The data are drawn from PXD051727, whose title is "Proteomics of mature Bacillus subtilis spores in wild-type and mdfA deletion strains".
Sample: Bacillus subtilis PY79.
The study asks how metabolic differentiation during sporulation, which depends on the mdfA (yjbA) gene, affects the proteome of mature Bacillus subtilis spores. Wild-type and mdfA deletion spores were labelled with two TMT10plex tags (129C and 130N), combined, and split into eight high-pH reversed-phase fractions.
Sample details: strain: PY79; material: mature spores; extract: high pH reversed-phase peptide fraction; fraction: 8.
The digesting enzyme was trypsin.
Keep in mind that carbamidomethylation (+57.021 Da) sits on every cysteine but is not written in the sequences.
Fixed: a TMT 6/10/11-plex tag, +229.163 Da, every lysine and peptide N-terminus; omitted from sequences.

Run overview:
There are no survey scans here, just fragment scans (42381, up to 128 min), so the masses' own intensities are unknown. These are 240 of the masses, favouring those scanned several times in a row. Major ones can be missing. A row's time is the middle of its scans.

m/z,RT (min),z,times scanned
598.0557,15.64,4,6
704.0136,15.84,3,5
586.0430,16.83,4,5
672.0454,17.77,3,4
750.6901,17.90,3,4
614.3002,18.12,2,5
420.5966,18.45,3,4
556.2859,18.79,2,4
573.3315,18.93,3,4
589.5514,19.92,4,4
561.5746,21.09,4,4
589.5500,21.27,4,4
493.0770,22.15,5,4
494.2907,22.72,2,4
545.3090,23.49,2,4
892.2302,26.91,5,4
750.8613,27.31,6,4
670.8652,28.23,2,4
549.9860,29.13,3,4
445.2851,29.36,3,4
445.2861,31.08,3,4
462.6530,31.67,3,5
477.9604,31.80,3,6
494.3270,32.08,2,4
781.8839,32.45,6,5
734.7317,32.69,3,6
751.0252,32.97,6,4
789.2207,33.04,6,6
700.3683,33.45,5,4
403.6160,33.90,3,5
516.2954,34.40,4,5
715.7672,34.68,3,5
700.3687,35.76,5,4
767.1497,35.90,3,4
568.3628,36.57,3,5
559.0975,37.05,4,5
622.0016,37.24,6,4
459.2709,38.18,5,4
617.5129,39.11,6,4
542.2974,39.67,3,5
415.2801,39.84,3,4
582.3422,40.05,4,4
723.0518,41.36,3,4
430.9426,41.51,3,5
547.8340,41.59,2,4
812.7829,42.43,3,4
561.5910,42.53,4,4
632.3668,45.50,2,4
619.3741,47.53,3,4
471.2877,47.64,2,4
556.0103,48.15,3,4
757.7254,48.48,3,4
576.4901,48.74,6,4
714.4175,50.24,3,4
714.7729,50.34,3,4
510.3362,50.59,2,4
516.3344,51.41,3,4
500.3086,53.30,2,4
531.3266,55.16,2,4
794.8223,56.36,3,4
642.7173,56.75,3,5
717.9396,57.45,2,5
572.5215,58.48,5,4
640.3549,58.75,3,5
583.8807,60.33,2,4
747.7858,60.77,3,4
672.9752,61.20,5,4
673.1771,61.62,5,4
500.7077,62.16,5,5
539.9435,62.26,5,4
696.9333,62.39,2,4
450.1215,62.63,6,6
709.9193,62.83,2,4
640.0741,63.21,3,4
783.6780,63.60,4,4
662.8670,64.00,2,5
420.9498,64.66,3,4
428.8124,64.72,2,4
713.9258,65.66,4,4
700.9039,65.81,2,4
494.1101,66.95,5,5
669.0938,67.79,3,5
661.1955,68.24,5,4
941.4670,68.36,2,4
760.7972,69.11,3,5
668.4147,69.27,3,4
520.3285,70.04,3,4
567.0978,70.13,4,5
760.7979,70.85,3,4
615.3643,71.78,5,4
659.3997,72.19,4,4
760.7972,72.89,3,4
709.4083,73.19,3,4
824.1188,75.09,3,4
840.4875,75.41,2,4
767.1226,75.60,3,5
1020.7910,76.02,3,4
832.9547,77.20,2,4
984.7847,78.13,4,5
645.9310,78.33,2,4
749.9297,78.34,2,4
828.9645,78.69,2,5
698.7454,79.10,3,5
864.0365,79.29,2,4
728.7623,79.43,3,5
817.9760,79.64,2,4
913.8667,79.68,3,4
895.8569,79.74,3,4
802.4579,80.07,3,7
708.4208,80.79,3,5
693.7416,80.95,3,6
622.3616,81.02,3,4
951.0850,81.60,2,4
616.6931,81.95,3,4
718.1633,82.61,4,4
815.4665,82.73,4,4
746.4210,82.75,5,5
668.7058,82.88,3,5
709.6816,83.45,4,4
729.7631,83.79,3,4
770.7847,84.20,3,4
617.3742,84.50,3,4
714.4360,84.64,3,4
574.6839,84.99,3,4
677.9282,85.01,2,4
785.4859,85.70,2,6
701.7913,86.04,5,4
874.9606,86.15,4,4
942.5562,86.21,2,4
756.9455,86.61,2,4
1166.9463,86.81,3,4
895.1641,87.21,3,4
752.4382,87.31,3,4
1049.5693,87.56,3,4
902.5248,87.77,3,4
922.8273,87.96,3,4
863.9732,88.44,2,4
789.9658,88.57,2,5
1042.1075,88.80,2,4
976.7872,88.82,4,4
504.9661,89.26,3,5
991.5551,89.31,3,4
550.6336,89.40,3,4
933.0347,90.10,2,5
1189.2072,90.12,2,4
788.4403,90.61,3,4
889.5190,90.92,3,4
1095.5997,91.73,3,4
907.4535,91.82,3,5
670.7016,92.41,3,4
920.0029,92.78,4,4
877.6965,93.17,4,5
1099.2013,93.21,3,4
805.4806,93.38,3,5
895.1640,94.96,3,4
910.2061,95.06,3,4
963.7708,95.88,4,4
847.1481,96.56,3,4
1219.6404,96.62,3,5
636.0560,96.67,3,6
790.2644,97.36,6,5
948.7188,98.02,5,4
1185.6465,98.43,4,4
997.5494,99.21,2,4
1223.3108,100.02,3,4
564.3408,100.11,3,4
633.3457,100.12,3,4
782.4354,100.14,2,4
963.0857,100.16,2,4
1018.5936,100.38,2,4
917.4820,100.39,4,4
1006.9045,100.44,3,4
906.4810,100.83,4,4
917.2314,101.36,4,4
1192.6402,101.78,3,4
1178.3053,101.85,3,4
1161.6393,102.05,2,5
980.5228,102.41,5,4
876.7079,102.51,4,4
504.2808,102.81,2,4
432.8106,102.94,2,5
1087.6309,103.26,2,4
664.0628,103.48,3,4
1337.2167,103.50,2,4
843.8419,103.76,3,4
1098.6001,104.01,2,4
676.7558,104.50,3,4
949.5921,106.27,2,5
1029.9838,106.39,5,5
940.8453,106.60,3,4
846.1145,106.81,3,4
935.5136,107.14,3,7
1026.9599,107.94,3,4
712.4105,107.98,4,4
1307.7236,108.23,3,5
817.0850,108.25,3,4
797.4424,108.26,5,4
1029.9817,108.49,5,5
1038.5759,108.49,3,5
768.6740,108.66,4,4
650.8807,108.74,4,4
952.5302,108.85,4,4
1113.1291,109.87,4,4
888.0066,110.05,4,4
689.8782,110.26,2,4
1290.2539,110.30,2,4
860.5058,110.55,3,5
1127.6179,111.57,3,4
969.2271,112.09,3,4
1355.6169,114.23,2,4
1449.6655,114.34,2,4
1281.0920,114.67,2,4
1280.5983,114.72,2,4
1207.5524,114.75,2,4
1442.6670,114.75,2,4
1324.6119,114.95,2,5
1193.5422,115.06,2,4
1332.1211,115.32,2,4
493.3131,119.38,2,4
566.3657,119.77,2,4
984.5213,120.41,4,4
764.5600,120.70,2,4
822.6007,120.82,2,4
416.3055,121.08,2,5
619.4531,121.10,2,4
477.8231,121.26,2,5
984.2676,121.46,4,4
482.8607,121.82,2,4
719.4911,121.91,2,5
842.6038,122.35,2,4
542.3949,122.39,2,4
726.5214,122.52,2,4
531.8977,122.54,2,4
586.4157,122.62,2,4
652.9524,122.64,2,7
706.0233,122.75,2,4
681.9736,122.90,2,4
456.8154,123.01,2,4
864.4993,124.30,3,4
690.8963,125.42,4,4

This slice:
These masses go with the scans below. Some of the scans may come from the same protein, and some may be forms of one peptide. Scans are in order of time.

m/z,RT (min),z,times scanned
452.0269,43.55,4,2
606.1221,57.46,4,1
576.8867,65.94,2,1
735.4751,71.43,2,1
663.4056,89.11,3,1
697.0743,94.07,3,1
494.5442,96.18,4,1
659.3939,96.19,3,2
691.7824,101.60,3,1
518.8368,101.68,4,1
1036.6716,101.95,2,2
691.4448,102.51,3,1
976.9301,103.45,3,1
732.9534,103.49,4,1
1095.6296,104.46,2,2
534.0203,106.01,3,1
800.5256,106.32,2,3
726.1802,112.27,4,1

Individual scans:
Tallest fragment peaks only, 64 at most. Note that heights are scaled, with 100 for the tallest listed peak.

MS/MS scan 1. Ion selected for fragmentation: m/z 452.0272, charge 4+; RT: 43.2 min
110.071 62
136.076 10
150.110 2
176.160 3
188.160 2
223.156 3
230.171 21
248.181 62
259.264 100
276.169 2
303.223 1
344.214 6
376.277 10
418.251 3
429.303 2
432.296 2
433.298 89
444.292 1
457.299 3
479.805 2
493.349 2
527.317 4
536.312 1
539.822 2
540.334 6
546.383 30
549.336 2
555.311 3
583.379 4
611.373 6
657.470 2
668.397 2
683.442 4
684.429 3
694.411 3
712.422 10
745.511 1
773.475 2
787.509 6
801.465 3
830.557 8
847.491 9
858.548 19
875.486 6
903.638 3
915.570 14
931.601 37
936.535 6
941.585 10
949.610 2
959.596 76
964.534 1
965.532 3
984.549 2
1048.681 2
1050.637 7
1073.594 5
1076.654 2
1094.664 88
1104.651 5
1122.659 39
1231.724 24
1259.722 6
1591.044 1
Proposed peptide: unassigned

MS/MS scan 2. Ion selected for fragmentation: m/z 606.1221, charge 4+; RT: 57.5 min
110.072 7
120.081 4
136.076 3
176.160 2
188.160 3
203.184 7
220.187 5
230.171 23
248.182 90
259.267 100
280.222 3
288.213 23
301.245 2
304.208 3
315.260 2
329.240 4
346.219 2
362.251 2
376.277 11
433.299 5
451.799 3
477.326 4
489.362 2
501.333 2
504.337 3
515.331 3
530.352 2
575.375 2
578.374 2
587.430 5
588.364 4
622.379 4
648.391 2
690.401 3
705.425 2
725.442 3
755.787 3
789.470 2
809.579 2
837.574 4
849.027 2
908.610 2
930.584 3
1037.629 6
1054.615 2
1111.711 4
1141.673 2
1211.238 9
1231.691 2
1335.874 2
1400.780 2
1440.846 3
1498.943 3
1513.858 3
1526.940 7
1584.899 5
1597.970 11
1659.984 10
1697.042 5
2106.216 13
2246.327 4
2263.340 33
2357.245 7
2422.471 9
Proposed peptide: KGFNKTYAVFTTK - probable, 90%
Fragment annotation: 376.277 = y(1)+, 477.326 = y(2)+, 578.374 = y(3)+, 725.442 = y(4)+, 587.430 = b(1)+, 1526.940 = b(7)+, 1597.970 = b(8)+, 1697.042 = b(9)+, 849.027 = b(9)++, 1498.943 = a(7)+, 1211.238 = precursor++, 120.081 = imm F, 136.076 = imm Y, 230.171 = cleaved tag

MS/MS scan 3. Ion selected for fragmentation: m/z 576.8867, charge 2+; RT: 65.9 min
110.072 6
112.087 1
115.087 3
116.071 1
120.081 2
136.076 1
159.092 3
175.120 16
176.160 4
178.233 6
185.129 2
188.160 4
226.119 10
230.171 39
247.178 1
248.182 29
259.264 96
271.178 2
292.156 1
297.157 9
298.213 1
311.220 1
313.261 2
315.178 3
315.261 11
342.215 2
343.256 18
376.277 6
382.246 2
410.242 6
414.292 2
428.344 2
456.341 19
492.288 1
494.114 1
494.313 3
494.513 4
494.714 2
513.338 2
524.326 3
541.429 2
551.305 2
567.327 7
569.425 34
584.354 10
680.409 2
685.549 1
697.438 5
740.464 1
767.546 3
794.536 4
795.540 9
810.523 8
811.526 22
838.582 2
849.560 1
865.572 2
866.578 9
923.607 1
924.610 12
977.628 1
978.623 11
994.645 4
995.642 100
Proposed peptide: IILPQAIR - confident, 99%
Fragment annotation: 175.120 = y(1)+, 584.354 = y(5)+, 697.438 = y(6)+, 810.523 = y(7)+, 343.256 = b(1)+, 456.341 = b(2)+, 569.425 = b(3)+, 794.536 = b(5)+, 865.572 = b(6)+, 271.178 = y(2)-NH3+, 342.215 = y(3)-NH3+, 567.327 = y(5)-NH3+, 680.409 = y(6)-NH3+, 315.261 = a(1)+, 428.344 = a(2)+, 541.429 = a(3)+, 297.157 = PQA internal, 410.242 = LPQA internal, 112.087 = imm R-NH3, 230.171 = cleaved tag

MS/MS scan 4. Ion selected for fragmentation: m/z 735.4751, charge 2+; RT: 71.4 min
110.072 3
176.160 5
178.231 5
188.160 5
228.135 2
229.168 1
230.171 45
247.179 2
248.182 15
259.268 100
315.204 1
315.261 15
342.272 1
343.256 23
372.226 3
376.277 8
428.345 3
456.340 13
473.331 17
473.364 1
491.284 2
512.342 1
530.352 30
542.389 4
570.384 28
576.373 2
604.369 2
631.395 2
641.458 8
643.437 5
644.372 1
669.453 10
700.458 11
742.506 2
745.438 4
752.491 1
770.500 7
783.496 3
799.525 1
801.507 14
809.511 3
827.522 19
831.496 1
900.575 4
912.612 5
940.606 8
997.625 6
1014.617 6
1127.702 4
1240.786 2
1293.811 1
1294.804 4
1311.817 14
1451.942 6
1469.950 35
Proposed peptide: LLNVTGIGPK - confident, 99%
Fragment annotation: 376.277 = y(1)+, 473.331 = y(2)+, 530.352 = y(3)+, 643.437 = y(4)+, 700.458 = y(5)+, 801.507 = y(6)+, 900.575 = y(7)+, 1014.617 = y(8)+, 1127.702 = y(9)+, 343.256 = b(1)+, 456.340 = b(2)+, 570.384 = b(3)+, 669.453 = b(4)+, 770.500 = b(5)+, 827.522 = b(6)+, 940.606 = b(7)+, 997.625 = b(8)+, 512.342 = y(3)-H2O+, 783.496 = y(6)-H2O+, 752.491 = b(5)-H2O+, 809.511 = b(6)-H2O+, 315.261 = a(1)+, 428.345 = a(2)+, 542.389 = a(3)+, 641.458 = a(4)+, 742.506 = a(5)+, 799.525 = a(6)+, 912.612 = a(7)+, 1469.950 = precursor+, 228.135 = LN internal, 230.171 = cleaved tag

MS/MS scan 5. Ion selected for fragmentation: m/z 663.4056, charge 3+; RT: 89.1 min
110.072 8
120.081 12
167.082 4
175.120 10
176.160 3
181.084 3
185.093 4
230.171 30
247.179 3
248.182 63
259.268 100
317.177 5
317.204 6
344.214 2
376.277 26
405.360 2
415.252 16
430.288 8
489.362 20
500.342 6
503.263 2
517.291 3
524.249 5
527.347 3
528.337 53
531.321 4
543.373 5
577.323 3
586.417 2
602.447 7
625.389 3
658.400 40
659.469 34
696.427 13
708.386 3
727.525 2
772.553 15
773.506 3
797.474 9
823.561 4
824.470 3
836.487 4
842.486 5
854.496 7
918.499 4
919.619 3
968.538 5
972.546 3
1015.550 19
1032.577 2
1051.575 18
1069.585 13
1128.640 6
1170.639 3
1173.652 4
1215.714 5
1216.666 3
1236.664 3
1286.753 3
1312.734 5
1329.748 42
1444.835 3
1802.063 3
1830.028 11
Proposed peptide: NAIPATGNTFIGLLK - confident, 99%
Fragment annotation: 376.277 = y(1)+, 489.362 = y(2)+, 602.447 = y(3)+, 659.469 = y(4)+, 772.553 = y(5)+, 919.619 = y(6)+, 344.214 = b(1)+, 415.252 = b(2)+, 528.337 = b(3)+, 625.389 = b(4)+, 696.427 = b(5)+, 797.474 = b(6)+, 854.496 = b(7)+, 968.538 = b(8)+, 1069.585 = b(9)+, 1216.666 = b(10)+, 1329.748 = b(11)+, 836.487 = b(7)-H2O+, 1051.575 = b(9)-H2O+, 500.342 = a(3)+, 120.081 = imm F, 230.171 = cleaved tag

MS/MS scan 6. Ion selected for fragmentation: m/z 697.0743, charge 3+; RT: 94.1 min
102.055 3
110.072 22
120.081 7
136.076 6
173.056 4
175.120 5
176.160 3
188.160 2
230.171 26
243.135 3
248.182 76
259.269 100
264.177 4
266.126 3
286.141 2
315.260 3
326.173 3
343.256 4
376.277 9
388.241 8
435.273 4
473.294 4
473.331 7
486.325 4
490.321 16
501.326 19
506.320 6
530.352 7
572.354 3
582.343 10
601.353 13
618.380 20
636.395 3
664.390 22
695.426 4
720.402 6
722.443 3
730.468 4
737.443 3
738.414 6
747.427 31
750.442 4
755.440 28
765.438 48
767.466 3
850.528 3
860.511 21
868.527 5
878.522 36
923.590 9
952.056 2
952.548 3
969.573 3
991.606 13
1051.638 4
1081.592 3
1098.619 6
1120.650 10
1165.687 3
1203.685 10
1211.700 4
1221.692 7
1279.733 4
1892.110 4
Proposed peptide: SALYTLLETLHQKN - confident, 99%
Fragment annotation: 490.321 = y(2)+, 618.380 = y(3)+, 755.440 = y(4)+, 868.527 = y(5)+, 969.573 = y(6)+, 1098.619 = y(7)+, 1211.700 = y(8)+, 388.241 = b(2)+, 501.326 = b(3)+, 664.390 = b(4)+, 765.438 = b(5)+, 878.522 = b(6)+, 991.606 = b(7)+, 1120.650 = b(8)+, 1221.692 = b(9)+, 473.294 = y(2)-NH3+, 601.353 = y(3)-NH3+, 738.414 = y(4)-NH3+, 952.548 = y(6)-NH3+, 1081.592 = y(7)-NH3+, 747.427 = b(5)-H2O+, 860.511 = b(6)-H2O+, 1203.685 = b(9)-H2O+, 473.331 = a(3)+, 636.395 = a(4)+, 737.443 = a(5)+, 850.528 = a(6)+, 243.135 = LE internal, 266.126 = HQ internal, 486.325 = QK internal, 102.055 = imm E, 110.072 = imm H, 136.076 = imm Y, 230.171 = cleaved tag

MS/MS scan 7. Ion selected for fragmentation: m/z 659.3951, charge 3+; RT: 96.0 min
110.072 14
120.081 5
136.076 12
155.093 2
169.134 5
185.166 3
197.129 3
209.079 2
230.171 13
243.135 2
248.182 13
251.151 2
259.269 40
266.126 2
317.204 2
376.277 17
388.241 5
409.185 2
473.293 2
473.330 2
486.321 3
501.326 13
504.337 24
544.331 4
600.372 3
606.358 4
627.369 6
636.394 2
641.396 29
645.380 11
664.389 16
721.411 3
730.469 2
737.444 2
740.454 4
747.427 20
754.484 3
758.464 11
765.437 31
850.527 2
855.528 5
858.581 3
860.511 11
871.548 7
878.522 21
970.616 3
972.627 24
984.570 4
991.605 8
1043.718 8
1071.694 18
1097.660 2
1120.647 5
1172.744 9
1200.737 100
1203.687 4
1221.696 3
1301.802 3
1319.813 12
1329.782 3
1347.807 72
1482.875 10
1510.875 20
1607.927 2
Proposed peptide: SALYTLLETLHQK with an M+1 precursor - confident, 99%
Fragment annotation: 376.277 = y(1)+, 504.337 = y(2)+, 641.396 = y(3)+, 754.484 = y(4)+, 855.528 = y(5)+, 984.570 = y(6)+, 1097.660 = y(7)+, 317.204 = b(1)+, 388.241 = b(2)+, 501.326 = b(3)+, 664.389 = b(4)+, 765.437 = b(5)+, 878.522 = b(6)+, 991.605 = b(7)+, 1120.647 = b(8)+, 1221.696 = b(9)+, 747.427 = b(5)-H2O+, 860.511 = b(6)-H2O+, 1203.687 = b(9)-H2O+, 473.330 = a(3)+, 636.394 = a(4)+, 737.444 = a(5)+, 850.527 = a(6)+, 110.072 = imm H, 136.076 = imm Y, 230.171 = cleaved tag

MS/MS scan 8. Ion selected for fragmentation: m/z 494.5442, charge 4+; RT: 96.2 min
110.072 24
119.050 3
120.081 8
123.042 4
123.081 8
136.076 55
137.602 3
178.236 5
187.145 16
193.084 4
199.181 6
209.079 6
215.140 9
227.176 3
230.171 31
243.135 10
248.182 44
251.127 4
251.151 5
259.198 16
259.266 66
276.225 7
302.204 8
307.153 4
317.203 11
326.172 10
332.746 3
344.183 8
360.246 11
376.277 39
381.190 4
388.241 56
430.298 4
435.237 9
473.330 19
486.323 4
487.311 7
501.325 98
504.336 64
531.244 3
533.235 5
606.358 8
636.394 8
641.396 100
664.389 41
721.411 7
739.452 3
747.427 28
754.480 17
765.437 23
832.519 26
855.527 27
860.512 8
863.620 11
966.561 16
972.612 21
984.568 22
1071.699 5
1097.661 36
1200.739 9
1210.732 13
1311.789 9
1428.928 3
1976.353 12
Against scan 6, this peptide measures about 114.05 Da lighter. Shared peaks include that scan's b(2)+, b(3)+, b(4)+ and b(5)+. Moved by the same mass: that scan's y(2)+ to 376.277 (y(1)+ here), y(3)+ to 504.336 (y(2)+ here), y(4)+ to 641.396 (y(3)+ here), y(5)+ to 754.480 (y(4)+ here), y(6)+ to 855.527 (y(5)+ here).
Proposed peptide: SALYTLLETLHQK - confident, 99%
Fragment annotation: 376.277 = y(1)+, 504.336 = y(2)+, 641.396 = y(3)+, 754.480 = y(4)+, 855.527 = y(5)+, 984.568 = y(6)+, 1097.661 = y(7)+, 1210.732 = y(8)+, 1311.789 = y(9)+, 317.203 = b(1)+, 388.241 = b(2)+, 501.325 = b(3)+, 664.389 = b(4)+, 765.437 = b(5)+, 486.323 = y(2)-H2O+, 487.311 = y(2)-NH3+, 966.561 = y(6)-H2O+, 747.427 = b(5)-H2O+, 860.512 = b(6)-H2O+, 360.246 = a(2)+, 473.330 = a(3)+, 636.394 = a(4)+, 187.145 = TL-CO internal, 199.181 = LL-CO internal, 215.140 = TL internal, 227.176 = LL internal, 243.135 = LE internal, 251.151 = LH internal, 326.172 = LET-H2O internal, 344.183 = LET internal, 110.072 = imm H, 136.076 = imm Y, 230.171 = cleaved tag

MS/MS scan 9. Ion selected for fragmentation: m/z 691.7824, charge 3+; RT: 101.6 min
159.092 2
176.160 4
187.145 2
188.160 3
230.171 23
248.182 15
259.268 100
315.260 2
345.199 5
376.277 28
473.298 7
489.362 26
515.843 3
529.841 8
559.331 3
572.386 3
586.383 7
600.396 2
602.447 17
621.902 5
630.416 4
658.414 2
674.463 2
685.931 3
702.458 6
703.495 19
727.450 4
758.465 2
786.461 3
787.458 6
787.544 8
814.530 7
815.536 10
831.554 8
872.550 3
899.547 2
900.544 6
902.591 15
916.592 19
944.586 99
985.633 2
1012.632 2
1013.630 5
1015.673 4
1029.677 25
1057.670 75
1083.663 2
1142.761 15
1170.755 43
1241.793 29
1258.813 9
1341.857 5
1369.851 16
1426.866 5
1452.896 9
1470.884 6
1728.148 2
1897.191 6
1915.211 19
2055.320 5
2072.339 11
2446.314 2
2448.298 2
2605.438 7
Proposed peptide: DKLELIAQTLLK with an M+1 precursor - confident, 99%
Fragment annotation: 376.277 = y(1)+, 489.362 = y(2)+, 602.447 = y(3)+, 703.495 = y(4)+, 831.554 = y(5)+, 902.591 = y(6)+, 1015.673 = y(7)+, 1728.148 = y(11)+, 345.199 = b(1)+, 702.458 = b(2)+, 815.536 = b(3)+, 944.586 = b(4)+, 1057.670 = b(5)+, 1170.755 = b(6)+, 1241.793 = b(7)+, 1369.851 = b(8)+, 814.530 = y(5)-NH3+, 1452.896 = b(9)-H2O+, 674.463 = a(2)+, 787.544 = a(3)+, 916.592 = a(4)+, 1029.677 = a(5)+, 1142.761 = a(6)+, 1341.857 = a(8)+, 2072.339 = precursor+, 600.396 = KLE internal, 230.171 = cleaved tag

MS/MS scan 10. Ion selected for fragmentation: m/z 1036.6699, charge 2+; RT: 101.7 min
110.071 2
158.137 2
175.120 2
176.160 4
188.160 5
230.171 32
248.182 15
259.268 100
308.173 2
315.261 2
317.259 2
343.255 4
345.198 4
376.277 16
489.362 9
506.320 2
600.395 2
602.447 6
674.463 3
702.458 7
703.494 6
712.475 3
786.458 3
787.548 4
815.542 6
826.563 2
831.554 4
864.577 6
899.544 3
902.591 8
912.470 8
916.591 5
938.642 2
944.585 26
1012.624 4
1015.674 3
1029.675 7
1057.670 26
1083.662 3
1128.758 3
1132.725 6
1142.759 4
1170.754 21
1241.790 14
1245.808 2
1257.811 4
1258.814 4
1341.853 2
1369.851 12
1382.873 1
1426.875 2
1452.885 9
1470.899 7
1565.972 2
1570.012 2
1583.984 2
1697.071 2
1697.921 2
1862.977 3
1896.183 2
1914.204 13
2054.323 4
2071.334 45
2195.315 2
Proposed peptide: DKLELIAQTLLK - confident, 99%
Fragment annotation: 376.277 = y(1)+, 489.362 = y(2)+, 602.447 = y(3)+, 703.494 = y(4)+, 831.554 = y(5)+, 902.591 = y(6)+, 1015.674 = y(7)+, 1128.758 = y(8)+, 1257.811 = y(9)+, 864.577 = y(11)++, 345.198 = b(1)+, 702.458 = b(2)+, 815.542 = b(3)+, 944.585 = b(4)+, 1057.670 = b(5)+, 1170.754 = b(6)+, 1241.790 = b(7)+, 1369.851 = b(8)+, 1470.899 = b(9)+, 1583.984 = b(10)+, 1697.071 = b(11)+, 1452.885 = b(9)-H2O+, 1565.972 = b(10)-H2O+, 674.463 = a(2)+, 787.548 = a(3)+, 916.591 = a(4)+, 1029.675 = a(5)+, 1142.759 = a(6)+, 1341.853 = a(8)+, 600.395 = KLE internal, 230.171 = cleaved tag, 1258.814 = y(9)+ 13C

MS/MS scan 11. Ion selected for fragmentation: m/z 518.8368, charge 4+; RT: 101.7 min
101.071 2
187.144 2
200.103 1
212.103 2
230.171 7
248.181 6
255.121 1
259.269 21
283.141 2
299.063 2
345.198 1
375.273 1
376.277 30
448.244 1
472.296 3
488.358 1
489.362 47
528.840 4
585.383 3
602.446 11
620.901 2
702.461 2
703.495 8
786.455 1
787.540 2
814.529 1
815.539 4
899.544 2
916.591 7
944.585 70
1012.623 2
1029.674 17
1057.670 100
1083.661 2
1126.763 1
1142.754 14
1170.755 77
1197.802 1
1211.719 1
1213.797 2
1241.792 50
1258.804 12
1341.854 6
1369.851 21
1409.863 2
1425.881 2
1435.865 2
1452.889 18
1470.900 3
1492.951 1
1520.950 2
Same neutral mass as scan 10, in a different charge state and at about the same time. Shared peaks include that scan's b(6)+, b(7)+, b(8)+, b(9)+, y(1)+, y(2)+, y(3)+ and y(4)+.
Proposed peptide: DKLELIAQTLLK - confident, 99%
Fragment annotation: 376.277 = y(1)+, 489.362 = y(2)+, 602.446 = y(3)+, 703.495 = y(4)+, 345.198 = b(1)+, 702.461 = b(2)+, 815.539 = b(3)+, 944.585 = b(4)+, 1057.670 = b(5)+, 1170.755 = b(6)+, 1241.792 = b(7)+, 1369.851 = b(8)+, 1470.900 = b(9)+, 814.529 = y(5)-NH3+, 1452.889 = b(9)-H2O+, 787.540 = a(3)+, 916.591 = a(4)+, 1029.674 = a(5)+, 1142.754 = a(6)+, 1213.797 = a(7)+, 1341.854 = a(8)+, 200.103 = AQ internal, 101.071 = imm Q, 230.171 = cleaved tag

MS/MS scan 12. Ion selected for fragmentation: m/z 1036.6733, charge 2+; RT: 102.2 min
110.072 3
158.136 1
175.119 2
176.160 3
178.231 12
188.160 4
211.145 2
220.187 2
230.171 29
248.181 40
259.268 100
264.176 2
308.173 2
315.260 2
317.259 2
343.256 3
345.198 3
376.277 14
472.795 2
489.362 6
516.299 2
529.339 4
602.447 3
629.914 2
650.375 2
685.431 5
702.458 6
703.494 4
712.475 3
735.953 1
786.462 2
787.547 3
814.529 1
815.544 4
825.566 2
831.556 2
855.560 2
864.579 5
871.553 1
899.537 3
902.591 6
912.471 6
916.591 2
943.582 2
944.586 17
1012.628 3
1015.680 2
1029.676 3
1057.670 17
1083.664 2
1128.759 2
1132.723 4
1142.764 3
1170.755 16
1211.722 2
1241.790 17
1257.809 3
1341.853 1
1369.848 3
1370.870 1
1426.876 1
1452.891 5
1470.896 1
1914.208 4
The same precursor as scan 10. The peaks in common include that scan's y(3)+, y(4)+, y(5)+, y(6)+, y(7)+, y(8)+, y(9)+ and y(11)++.
Proposed peptide: DKLELIAQTLLK - confident, 99%
Fragment annotation: 376.277 = y(1)+, 489.362 = y(2)+, 602.447 = y(3)+, 703.494 = y(4)+, 831.556 = y(5)+, 902.591 = y(6)+, 1015.680 = y(7)+, 1128.759 = y(8)+, 1257.809 = y(9)+, 864.579 = y(11)++, 345.198 = b(1)+, 702.458 = b(2)+, 815.544 = b(3)+, 944.586 = b(4)+, 1057.670 = b(5)+, 1170.755 = b(6)+, 1241.790 = b(7)+, 1369.848 = b(8)+, 685.431 = b(8)++, 1470.896 = b(9)+, 735.953 = b(9)++, 814.529 = y(5)-NH3+, 1452.891 = b(9)-H2O+, 787.547 = a(3)+, 916.591 = a(4)+, 1029.676 = a(5)+, 1142.764 = a(6)+, 1341.853 = a(8)+, 230.171 = cleaved tag

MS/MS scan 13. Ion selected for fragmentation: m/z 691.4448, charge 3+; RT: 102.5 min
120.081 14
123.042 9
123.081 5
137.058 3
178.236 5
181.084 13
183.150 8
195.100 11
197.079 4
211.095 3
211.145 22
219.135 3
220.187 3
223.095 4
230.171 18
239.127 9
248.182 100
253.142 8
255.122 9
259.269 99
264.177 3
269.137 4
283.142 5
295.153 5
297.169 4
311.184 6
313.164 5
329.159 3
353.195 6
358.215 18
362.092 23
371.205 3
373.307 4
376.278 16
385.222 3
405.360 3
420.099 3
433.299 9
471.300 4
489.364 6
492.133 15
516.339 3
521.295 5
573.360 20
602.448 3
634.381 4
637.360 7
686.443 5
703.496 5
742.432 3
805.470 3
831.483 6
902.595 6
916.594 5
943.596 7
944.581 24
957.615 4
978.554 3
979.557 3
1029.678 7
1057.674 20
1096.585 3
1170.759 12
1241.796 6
The same neutral mass as scan 11, at another charge. Shared peaks include that scan's b(4)+, b(5)+, b(6)+, b(7)+, y(1)+, y(2)+, y(3)+ and y(4)+.
Proposed peptide: DKLELIAQTLLK - probable, 90%
Fragment annotation: 376.278 = y(1)+, 489.364 = y(2)+, 602.448 = y(3)+, 703.496 = y(4)+, 902.595 = y(6)+, 944.581 = b(4)+, 1057.674 = b(5)+, 1170.759 = b(6)+, 1241.796 = b(7)+, 916.594 = a(4)+, 1029.678 = a(5)+, 230.171 = cleaved tag

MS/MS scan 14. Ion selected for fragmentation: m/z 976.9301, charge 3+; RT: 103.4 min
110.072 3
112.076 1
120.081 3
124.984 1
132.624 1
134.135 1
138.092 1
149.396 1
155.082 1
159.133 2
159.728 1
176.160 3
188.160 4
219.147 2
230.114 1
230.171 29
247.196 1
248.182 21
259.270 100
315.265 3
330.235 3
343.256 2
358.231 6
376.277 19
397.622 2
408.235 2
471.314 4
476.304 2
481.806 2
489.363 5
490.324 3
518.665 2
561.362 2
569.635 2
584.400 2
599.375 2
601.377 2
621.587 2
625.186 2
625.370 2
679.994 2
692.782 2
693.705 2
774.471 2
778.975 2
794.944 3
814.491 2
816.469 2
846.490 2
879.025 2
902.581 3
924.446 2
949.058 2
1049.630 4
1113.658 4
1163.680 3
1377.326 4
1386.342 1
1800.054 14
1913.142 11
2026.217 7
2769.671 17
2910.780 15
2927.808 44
Proposed peptide: QILTEN[Deamidated]RDKLELIAQTLLK with an M+1 precursor - probable, 90%
Fragment annotation: 376.277 = y(1)+, 489.363 = y(2)+, 902.581 = y(6)+, 358.231 = b(1)+, 471.314 = b(2)+, 584.400 = b(3)+, 814.491 = b(5)+, 1800.054 = b(11)+, 1913.142 = b(12)+, 2026.217 = b(13)+, 1163.680 = b(16)++, 1113.658 = y(15)-NH3++, 330.235 = a(1)+, 2927.808 = precursor+, 230.171 = cleaved tag

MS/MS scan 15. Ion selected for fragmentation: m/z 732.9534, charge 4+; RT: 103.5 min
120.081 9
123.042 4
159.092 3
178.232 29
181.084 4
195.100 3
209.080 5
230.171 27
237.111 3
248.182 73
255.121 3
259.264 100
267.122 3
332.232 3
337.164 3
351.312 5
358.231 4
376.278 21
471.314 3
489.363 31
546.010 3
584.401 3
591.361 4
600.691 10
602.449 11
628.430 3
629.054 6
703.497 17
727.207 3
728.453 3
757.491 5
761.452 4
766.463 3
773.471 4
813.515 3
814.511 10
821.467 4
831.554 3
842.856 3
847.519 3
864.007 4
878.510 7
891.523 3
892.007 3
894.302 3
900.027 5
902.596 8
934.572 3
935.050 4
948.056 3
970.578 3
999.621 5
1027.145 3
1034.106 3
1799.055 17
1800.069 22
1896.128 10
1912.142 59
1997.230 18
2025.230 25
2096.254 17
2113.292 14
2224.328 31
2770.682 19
Proposed peptide: QILTENRDKLELIAQTLLK with an M+2 precursor - confident, 99%
Fragment annotation: 376.278 = y(1)+, 489.363 = y(2)+, 602.449 = y(3)+, 703.497 = y(4)+, 831.554 = y(5)+, 902.596 = y(6)+, 2113.292 = y(14)+, 358.231 = b(1)+, 471.314 = b(2)+, 584.401 = b(3)+, 1799.055 = b(11)+, 900.027 = b(11)++, 1912.142 = b(12)+, 2025.230 = b(13)+, 2096.254 = b(14)+, 2224.328 = b(15)+, 891.523 = b(11)-NH3++, 948.056 = b(12)-NH3++, 1997.230 = a(13)+, 230.171 = cleaved tag, 1800.069 = b(11)+ 13C

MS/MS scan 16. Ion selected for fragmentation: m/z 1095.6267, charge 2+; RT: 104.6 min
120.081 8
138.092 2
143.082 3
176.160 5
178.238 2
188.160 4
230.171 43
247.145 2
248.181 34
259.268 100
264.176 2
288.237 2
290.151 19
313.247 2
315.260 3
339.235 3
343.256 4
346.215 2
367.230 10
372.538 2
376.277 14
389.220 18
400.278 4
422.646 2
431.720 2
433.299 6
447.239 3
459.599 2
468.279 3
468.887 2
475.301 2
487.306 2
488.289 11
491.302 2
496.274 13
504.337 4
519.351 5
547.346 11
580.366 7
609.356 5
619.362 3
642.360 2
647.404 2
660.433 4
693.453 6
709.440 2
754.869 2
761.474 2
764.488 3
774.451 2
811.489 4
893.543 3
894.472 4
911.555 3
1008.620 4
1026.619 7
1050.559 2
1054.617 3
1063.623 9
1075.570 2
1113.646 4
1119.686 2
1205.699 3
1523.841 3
Proposed peptide: HELSM[Oxidation]NLLLEALFGK with an M+1 precursor - confident, 99%
Fragment annotation: 376.277 = y(1)+, 433.299 = y(2)+, 580.366 = y(3)+, 693.453 = y(4)+, 764.488 = y(5)+, 893.543 = y(6)+, 1119.686 = y(8)+, 367.230 = b(1)+, 496.274 = b(2)+, 609.356 = b(3)+, 339.235 = a(1)+, 468.279 = a(2)+, 120.081 = imm F, 230.171 = cleaved tag

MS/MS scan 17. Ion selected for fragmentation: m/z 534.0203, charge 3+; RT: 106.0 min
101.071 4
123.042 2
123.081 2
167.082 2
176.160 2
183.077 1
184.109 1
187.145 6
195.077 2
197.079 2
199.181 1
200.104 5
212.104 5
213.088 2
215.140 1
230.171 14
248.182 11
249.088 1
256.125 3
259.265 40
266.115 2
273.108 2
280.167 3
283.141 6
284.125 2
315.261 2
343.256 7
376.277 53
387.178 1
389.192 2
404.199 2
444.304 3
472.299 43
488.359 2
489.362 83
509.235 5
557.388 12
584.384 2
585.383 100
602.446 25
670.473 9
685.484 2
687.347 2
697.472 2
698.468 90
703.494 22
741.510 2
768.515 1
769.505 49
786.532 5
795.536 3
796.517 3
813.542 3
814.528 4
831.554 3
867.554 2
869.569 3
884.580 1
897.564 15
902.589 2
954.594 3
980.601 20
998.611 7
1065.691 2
Against scan 13, the neutral mass is about 472.27 Da lighter. The peaks in common include scan 13's y(1)+, y(2)+, y(3)+, y(4)+ and y(6)+. Moved by the same mass: that scan's b(4)+ to 472.299 (b(2)+ here), b(7)+ to 769.505 (b(5)+ here).
Proposed peptide: LELIAQTLLK - confident, 99%
Fragment annotation: 376.277 = y(1)+, 489.362 = y(2)+, 602.446 = y(3)+, 703.494 = y(4)+, 831.554 = y(5)+, 902.589 = y(6)+, 343.256 = b(1)+, 472.299 = b(2)+, 585.383 = b(3)+, 698.468 = b(4)+, 769.505 = b(5)+, 897.564 = b(6)+, 998.611 = b(7)+, 685.484 = y(4)-H2O+, 813.542 = y(5)-H2O+, 814.528 = y(5)-NH3+, 884.580 = y(6)-H2O+, 980.601 = b(7)-H2O+, 315.261 = a(1)+, 444.304 = a(2)+, 557.388 = a(3)+, 670.473 = a(4)+, 741.510 = a(5)+, 869.569 = a(6)+, 187.145 = TL-CO internal, 200.104 = AQ internal, 215.140 = TL internal, 101.071 = imm Q, 230.171 = cleaved tag

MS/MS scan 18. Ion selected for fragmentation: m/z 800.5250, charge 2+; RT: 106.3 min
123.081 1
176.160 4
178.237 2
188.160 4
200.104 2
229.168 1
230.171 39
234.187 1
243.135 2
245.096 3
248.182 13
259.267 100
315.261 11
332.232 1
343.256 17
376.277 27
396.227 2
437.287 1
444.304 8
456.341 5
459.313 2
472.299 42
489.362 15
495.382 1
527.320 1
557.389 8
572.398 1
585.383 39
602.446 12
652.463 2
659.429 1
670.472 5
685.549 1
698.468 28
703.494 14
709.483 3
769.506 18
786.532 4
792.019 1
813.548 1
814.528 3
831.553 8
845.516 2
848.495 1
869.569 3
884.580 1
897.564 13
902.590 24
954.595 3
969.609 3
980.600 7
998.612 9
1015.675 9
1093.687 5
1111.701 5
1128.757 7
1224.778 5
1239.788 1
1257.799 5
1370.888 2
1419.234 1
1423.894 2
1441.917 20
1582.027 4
Same neutral mass as scan 17, at another charge and at about the same time. Recurring here: scan 17's b(6)+, b(7)+, y(1)+, y(2)+, y(3)+, y(4)+, y(5)+ and y(6)+.
Proposed peptide: LELIAQTLLK - confident, 99%
Fragment annotation: 376.277 = y(1)+, 489.362 = y(2)+, 602.446 = y(3)+, 703.494 = y(4)+, 831.553 = y(5)+, 902.590 = y(6)+, 1015.675 = y(7)+, 1128.757 = y(8)+, 1257.799 = y(9)+, 343.256 = b(1)+, 472.299 = b(2)+, 585.383 = b(3)+, 698.468 = b(4)+, 769.506 = b(5)+, 897.564 = b(6)+, 998.612 = b(7)+, 1111.701 = b(8)+, 1224.778 = b(9)+, 813.548 = y(5)-H2O+, 814.528 = y(5)-NH3+, 884.580 = y(6)-H2O+, 1239.788 = y(9)-H2O+, 980.600 = b(7)-H2O+, 1093.687 = b(8)-H2O+, 315.261 = a(1)+, 444.304 = a(2)+, 557.389 = a(3)+, 670.472 = a(4)+, 869.569 = a(6)+, 792.019 = precursor-NH3++, 200.104 = AQ internal, 243.135 = EL internal, 230.171 = cleaved tag

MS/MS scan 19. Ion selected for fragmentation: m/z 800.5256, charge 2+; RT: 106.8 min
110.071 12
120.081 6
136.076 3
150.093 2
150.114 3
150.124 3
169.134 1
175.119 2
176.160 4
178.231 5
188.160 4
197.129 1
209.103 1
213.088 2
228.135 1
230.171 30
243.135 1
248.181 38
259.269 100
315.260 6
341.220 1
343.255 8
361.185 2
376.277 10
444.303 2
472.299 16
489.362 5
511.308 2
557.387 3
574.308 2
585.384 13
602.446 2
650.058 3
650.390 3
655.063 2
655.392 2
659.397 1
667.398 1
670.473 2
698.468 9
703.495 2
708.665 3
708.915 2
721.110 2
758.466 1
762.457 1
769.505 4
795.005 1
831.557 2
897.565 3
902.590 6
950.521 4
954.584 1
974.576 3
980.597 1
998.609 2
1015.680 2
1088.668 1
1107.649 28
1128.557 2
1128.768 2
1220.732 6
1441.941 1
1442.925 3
Same precursor as scan 18. Shared peaks include scan 18's y(1)+, y(2)+, y(3)+, y(4)+, y(5)+, y(6)+, y(7)+ and y(8)+.
Proposed peptide: LELIAQTLLK - confident, 99%
Fragment annotation: 376.277 = y(1)+, 489.362 = y(2)+, 602.446 = y(3)+, 703.495 = y(4)+, 831.557 = y(5)+, 902.590 = y(6)+, 1015.680 = y(7)+, 1128.768 = y(8)+, 343.255 = b(1)+, 472.299 = b(2)+, 585.384 = b(3)+, 698.468 = b(4)+, 769.505 = b(5)+, 897.565 = b(6)+, 998.609 = b(7)+, 980.597 = b(7)-H2O+, 315.260 = a(1)+, 444.303 = a(2)+, 557.387 = a(3)+, 670.473 = a(4)+, 230.171 = cleaved tag

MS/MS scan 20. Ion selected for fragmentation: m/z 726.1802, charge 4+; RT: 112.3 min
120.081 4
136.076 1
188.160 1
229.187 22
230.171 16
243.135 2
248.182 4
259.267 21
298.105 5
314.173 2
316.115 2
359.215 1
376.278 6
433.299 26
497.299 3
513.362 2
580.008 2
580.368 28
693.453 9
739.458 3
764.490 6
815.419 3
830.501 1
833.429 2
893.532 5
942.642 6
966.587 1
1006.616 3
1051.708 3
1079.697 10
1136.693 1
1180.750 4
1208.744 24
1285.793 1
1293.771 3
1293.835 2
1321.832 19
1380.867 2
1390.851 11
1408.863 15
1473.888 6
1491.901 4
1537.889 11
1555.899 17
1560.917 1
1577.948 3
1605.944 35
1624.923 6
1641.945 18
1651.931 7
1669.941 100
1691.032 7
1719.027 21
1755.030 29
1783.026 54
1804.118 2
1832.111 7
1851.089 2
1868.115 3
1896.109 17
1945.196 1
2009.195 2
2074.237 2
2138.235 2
Proposed peptide: ELLKHELSM[Oxidation]NLLLEALFGK - confident, 99%
Fragment annotation: 376.278 = y(1)+, 433.299 = y(2)+, 580.368 = y(3)+, 693.453 = y(4)+, 764.490 = y(5)+, 893.532 = y(6)+, 1006.616 = y(7)+, 359.215 = b(1)+, 942.642 = b(4)+, 1079.697 = b(5)+, 1208.744 = b(6)+, 1321.832 = b(7)+, 1408.863 = b(8)+, 1555.899 = b(9)+, 1669.941 = b(10)+, 1783.026 = b(11)+, 1896.109 = b(12)+, 2009.195 = b(13)+, 2138.235 = b(14)+, 1390.851 = b(8)-H2O+, 1491.901 = b(9)-CH4SO+, 1537.889 = b(9)-H2O+, 1605.944 = b(10)-CH4SO+, 1651.931 = b(10)-H2O+, 1719.027 = b(11)-CH4SO+, 1832.111 = b(12)-CH4SO+, 1945.196 = b(13)-CH4SO+, 2074.237 = b(14)-CH4SO+, 1051.708 = a(5)+, 1180.750 = a(6)+, 1293.835 = a(7)+, 1380.867 = a(8)+, 1641.945 = a(10)+, 1755.030 = a(11)+, 1868.115 = a(12)+, 243.135 = EL internal, 314.173 = LEA internal, 120.081 = imm F, 230.171 = cleaved tag

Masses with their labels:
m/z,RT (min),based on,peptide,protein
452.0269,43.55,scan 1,unassigned,-
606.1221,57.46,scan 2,KGFNKTYAVFTTK,ymfH
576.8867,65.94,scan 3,IILPQAIR,yxeN
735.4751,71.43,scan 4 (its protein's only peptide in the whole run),LLNVTGIGPK,ruvA (rests on one peptide)
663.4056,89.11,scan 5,NAIPATGNTFIGLLK,yxeN
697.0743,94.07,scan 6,SALYTLLETLHQKN,ohrR
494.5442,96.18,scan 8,SALYTLLETLHQK,ohrR
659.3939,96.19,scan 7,SALYTLLETLHQK with an M+1 precursor,ohrR
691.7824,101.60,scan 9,DKLELIAQTLLK with an M+1 precursor,ftsH
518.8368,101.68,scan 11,DKLELIAQTLLK,ftsH
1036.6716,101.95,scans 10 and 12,DKLELIAQTLLK,ftsH
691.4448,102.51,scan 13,DKLELIAQTLLK,ftsH
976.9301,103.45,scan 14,QILTEN[Deamidated]RDKLELIAQTLLK with an M+1 precursor,ftsH
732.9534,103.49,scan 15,QILTENRDKLELIAQTLLK with an M+2 precursor,ftsH
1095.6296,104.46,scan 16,HELSM[Oxidation]NLLLEALFGK with an M+1 precursor,ymfH
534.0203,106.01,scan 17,LELIAQTLLK,ftsH
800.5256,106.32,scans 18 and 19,LELIAQTLLK,ftsH
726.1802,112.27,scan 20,ELLKHELSM[Oxidation]NLLLEALFGK,ymfH

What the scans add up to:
- Scans 2, 16 and 20: 3 peptides of Uncharacterized zinc protease YmfH (ymfH, O31766). These scans cover residues 31-43 and 275-293 of its 428 residues.
- Scans 3 and 5: 2 peptides of Probable amino-acid permease protein YxeN (yxeN, P54953). These scans cover residues 140-162 of its 224 residues.
- Scans 6, 7 and 8: 2 peptides of Organic hydroperoxide resistance transcriptional regulator (ohrR, O34777). These scans cover residues 134-147 of its 147 residues.
- Scans 9, 10, 11, 12, 13, 14, 15, 17, 18 and 19: 3 peptides of ATP-dependent zinc metalloprotease FtsH (ftsH, P37476). These scans cover residues 570-588 of its 637 residues.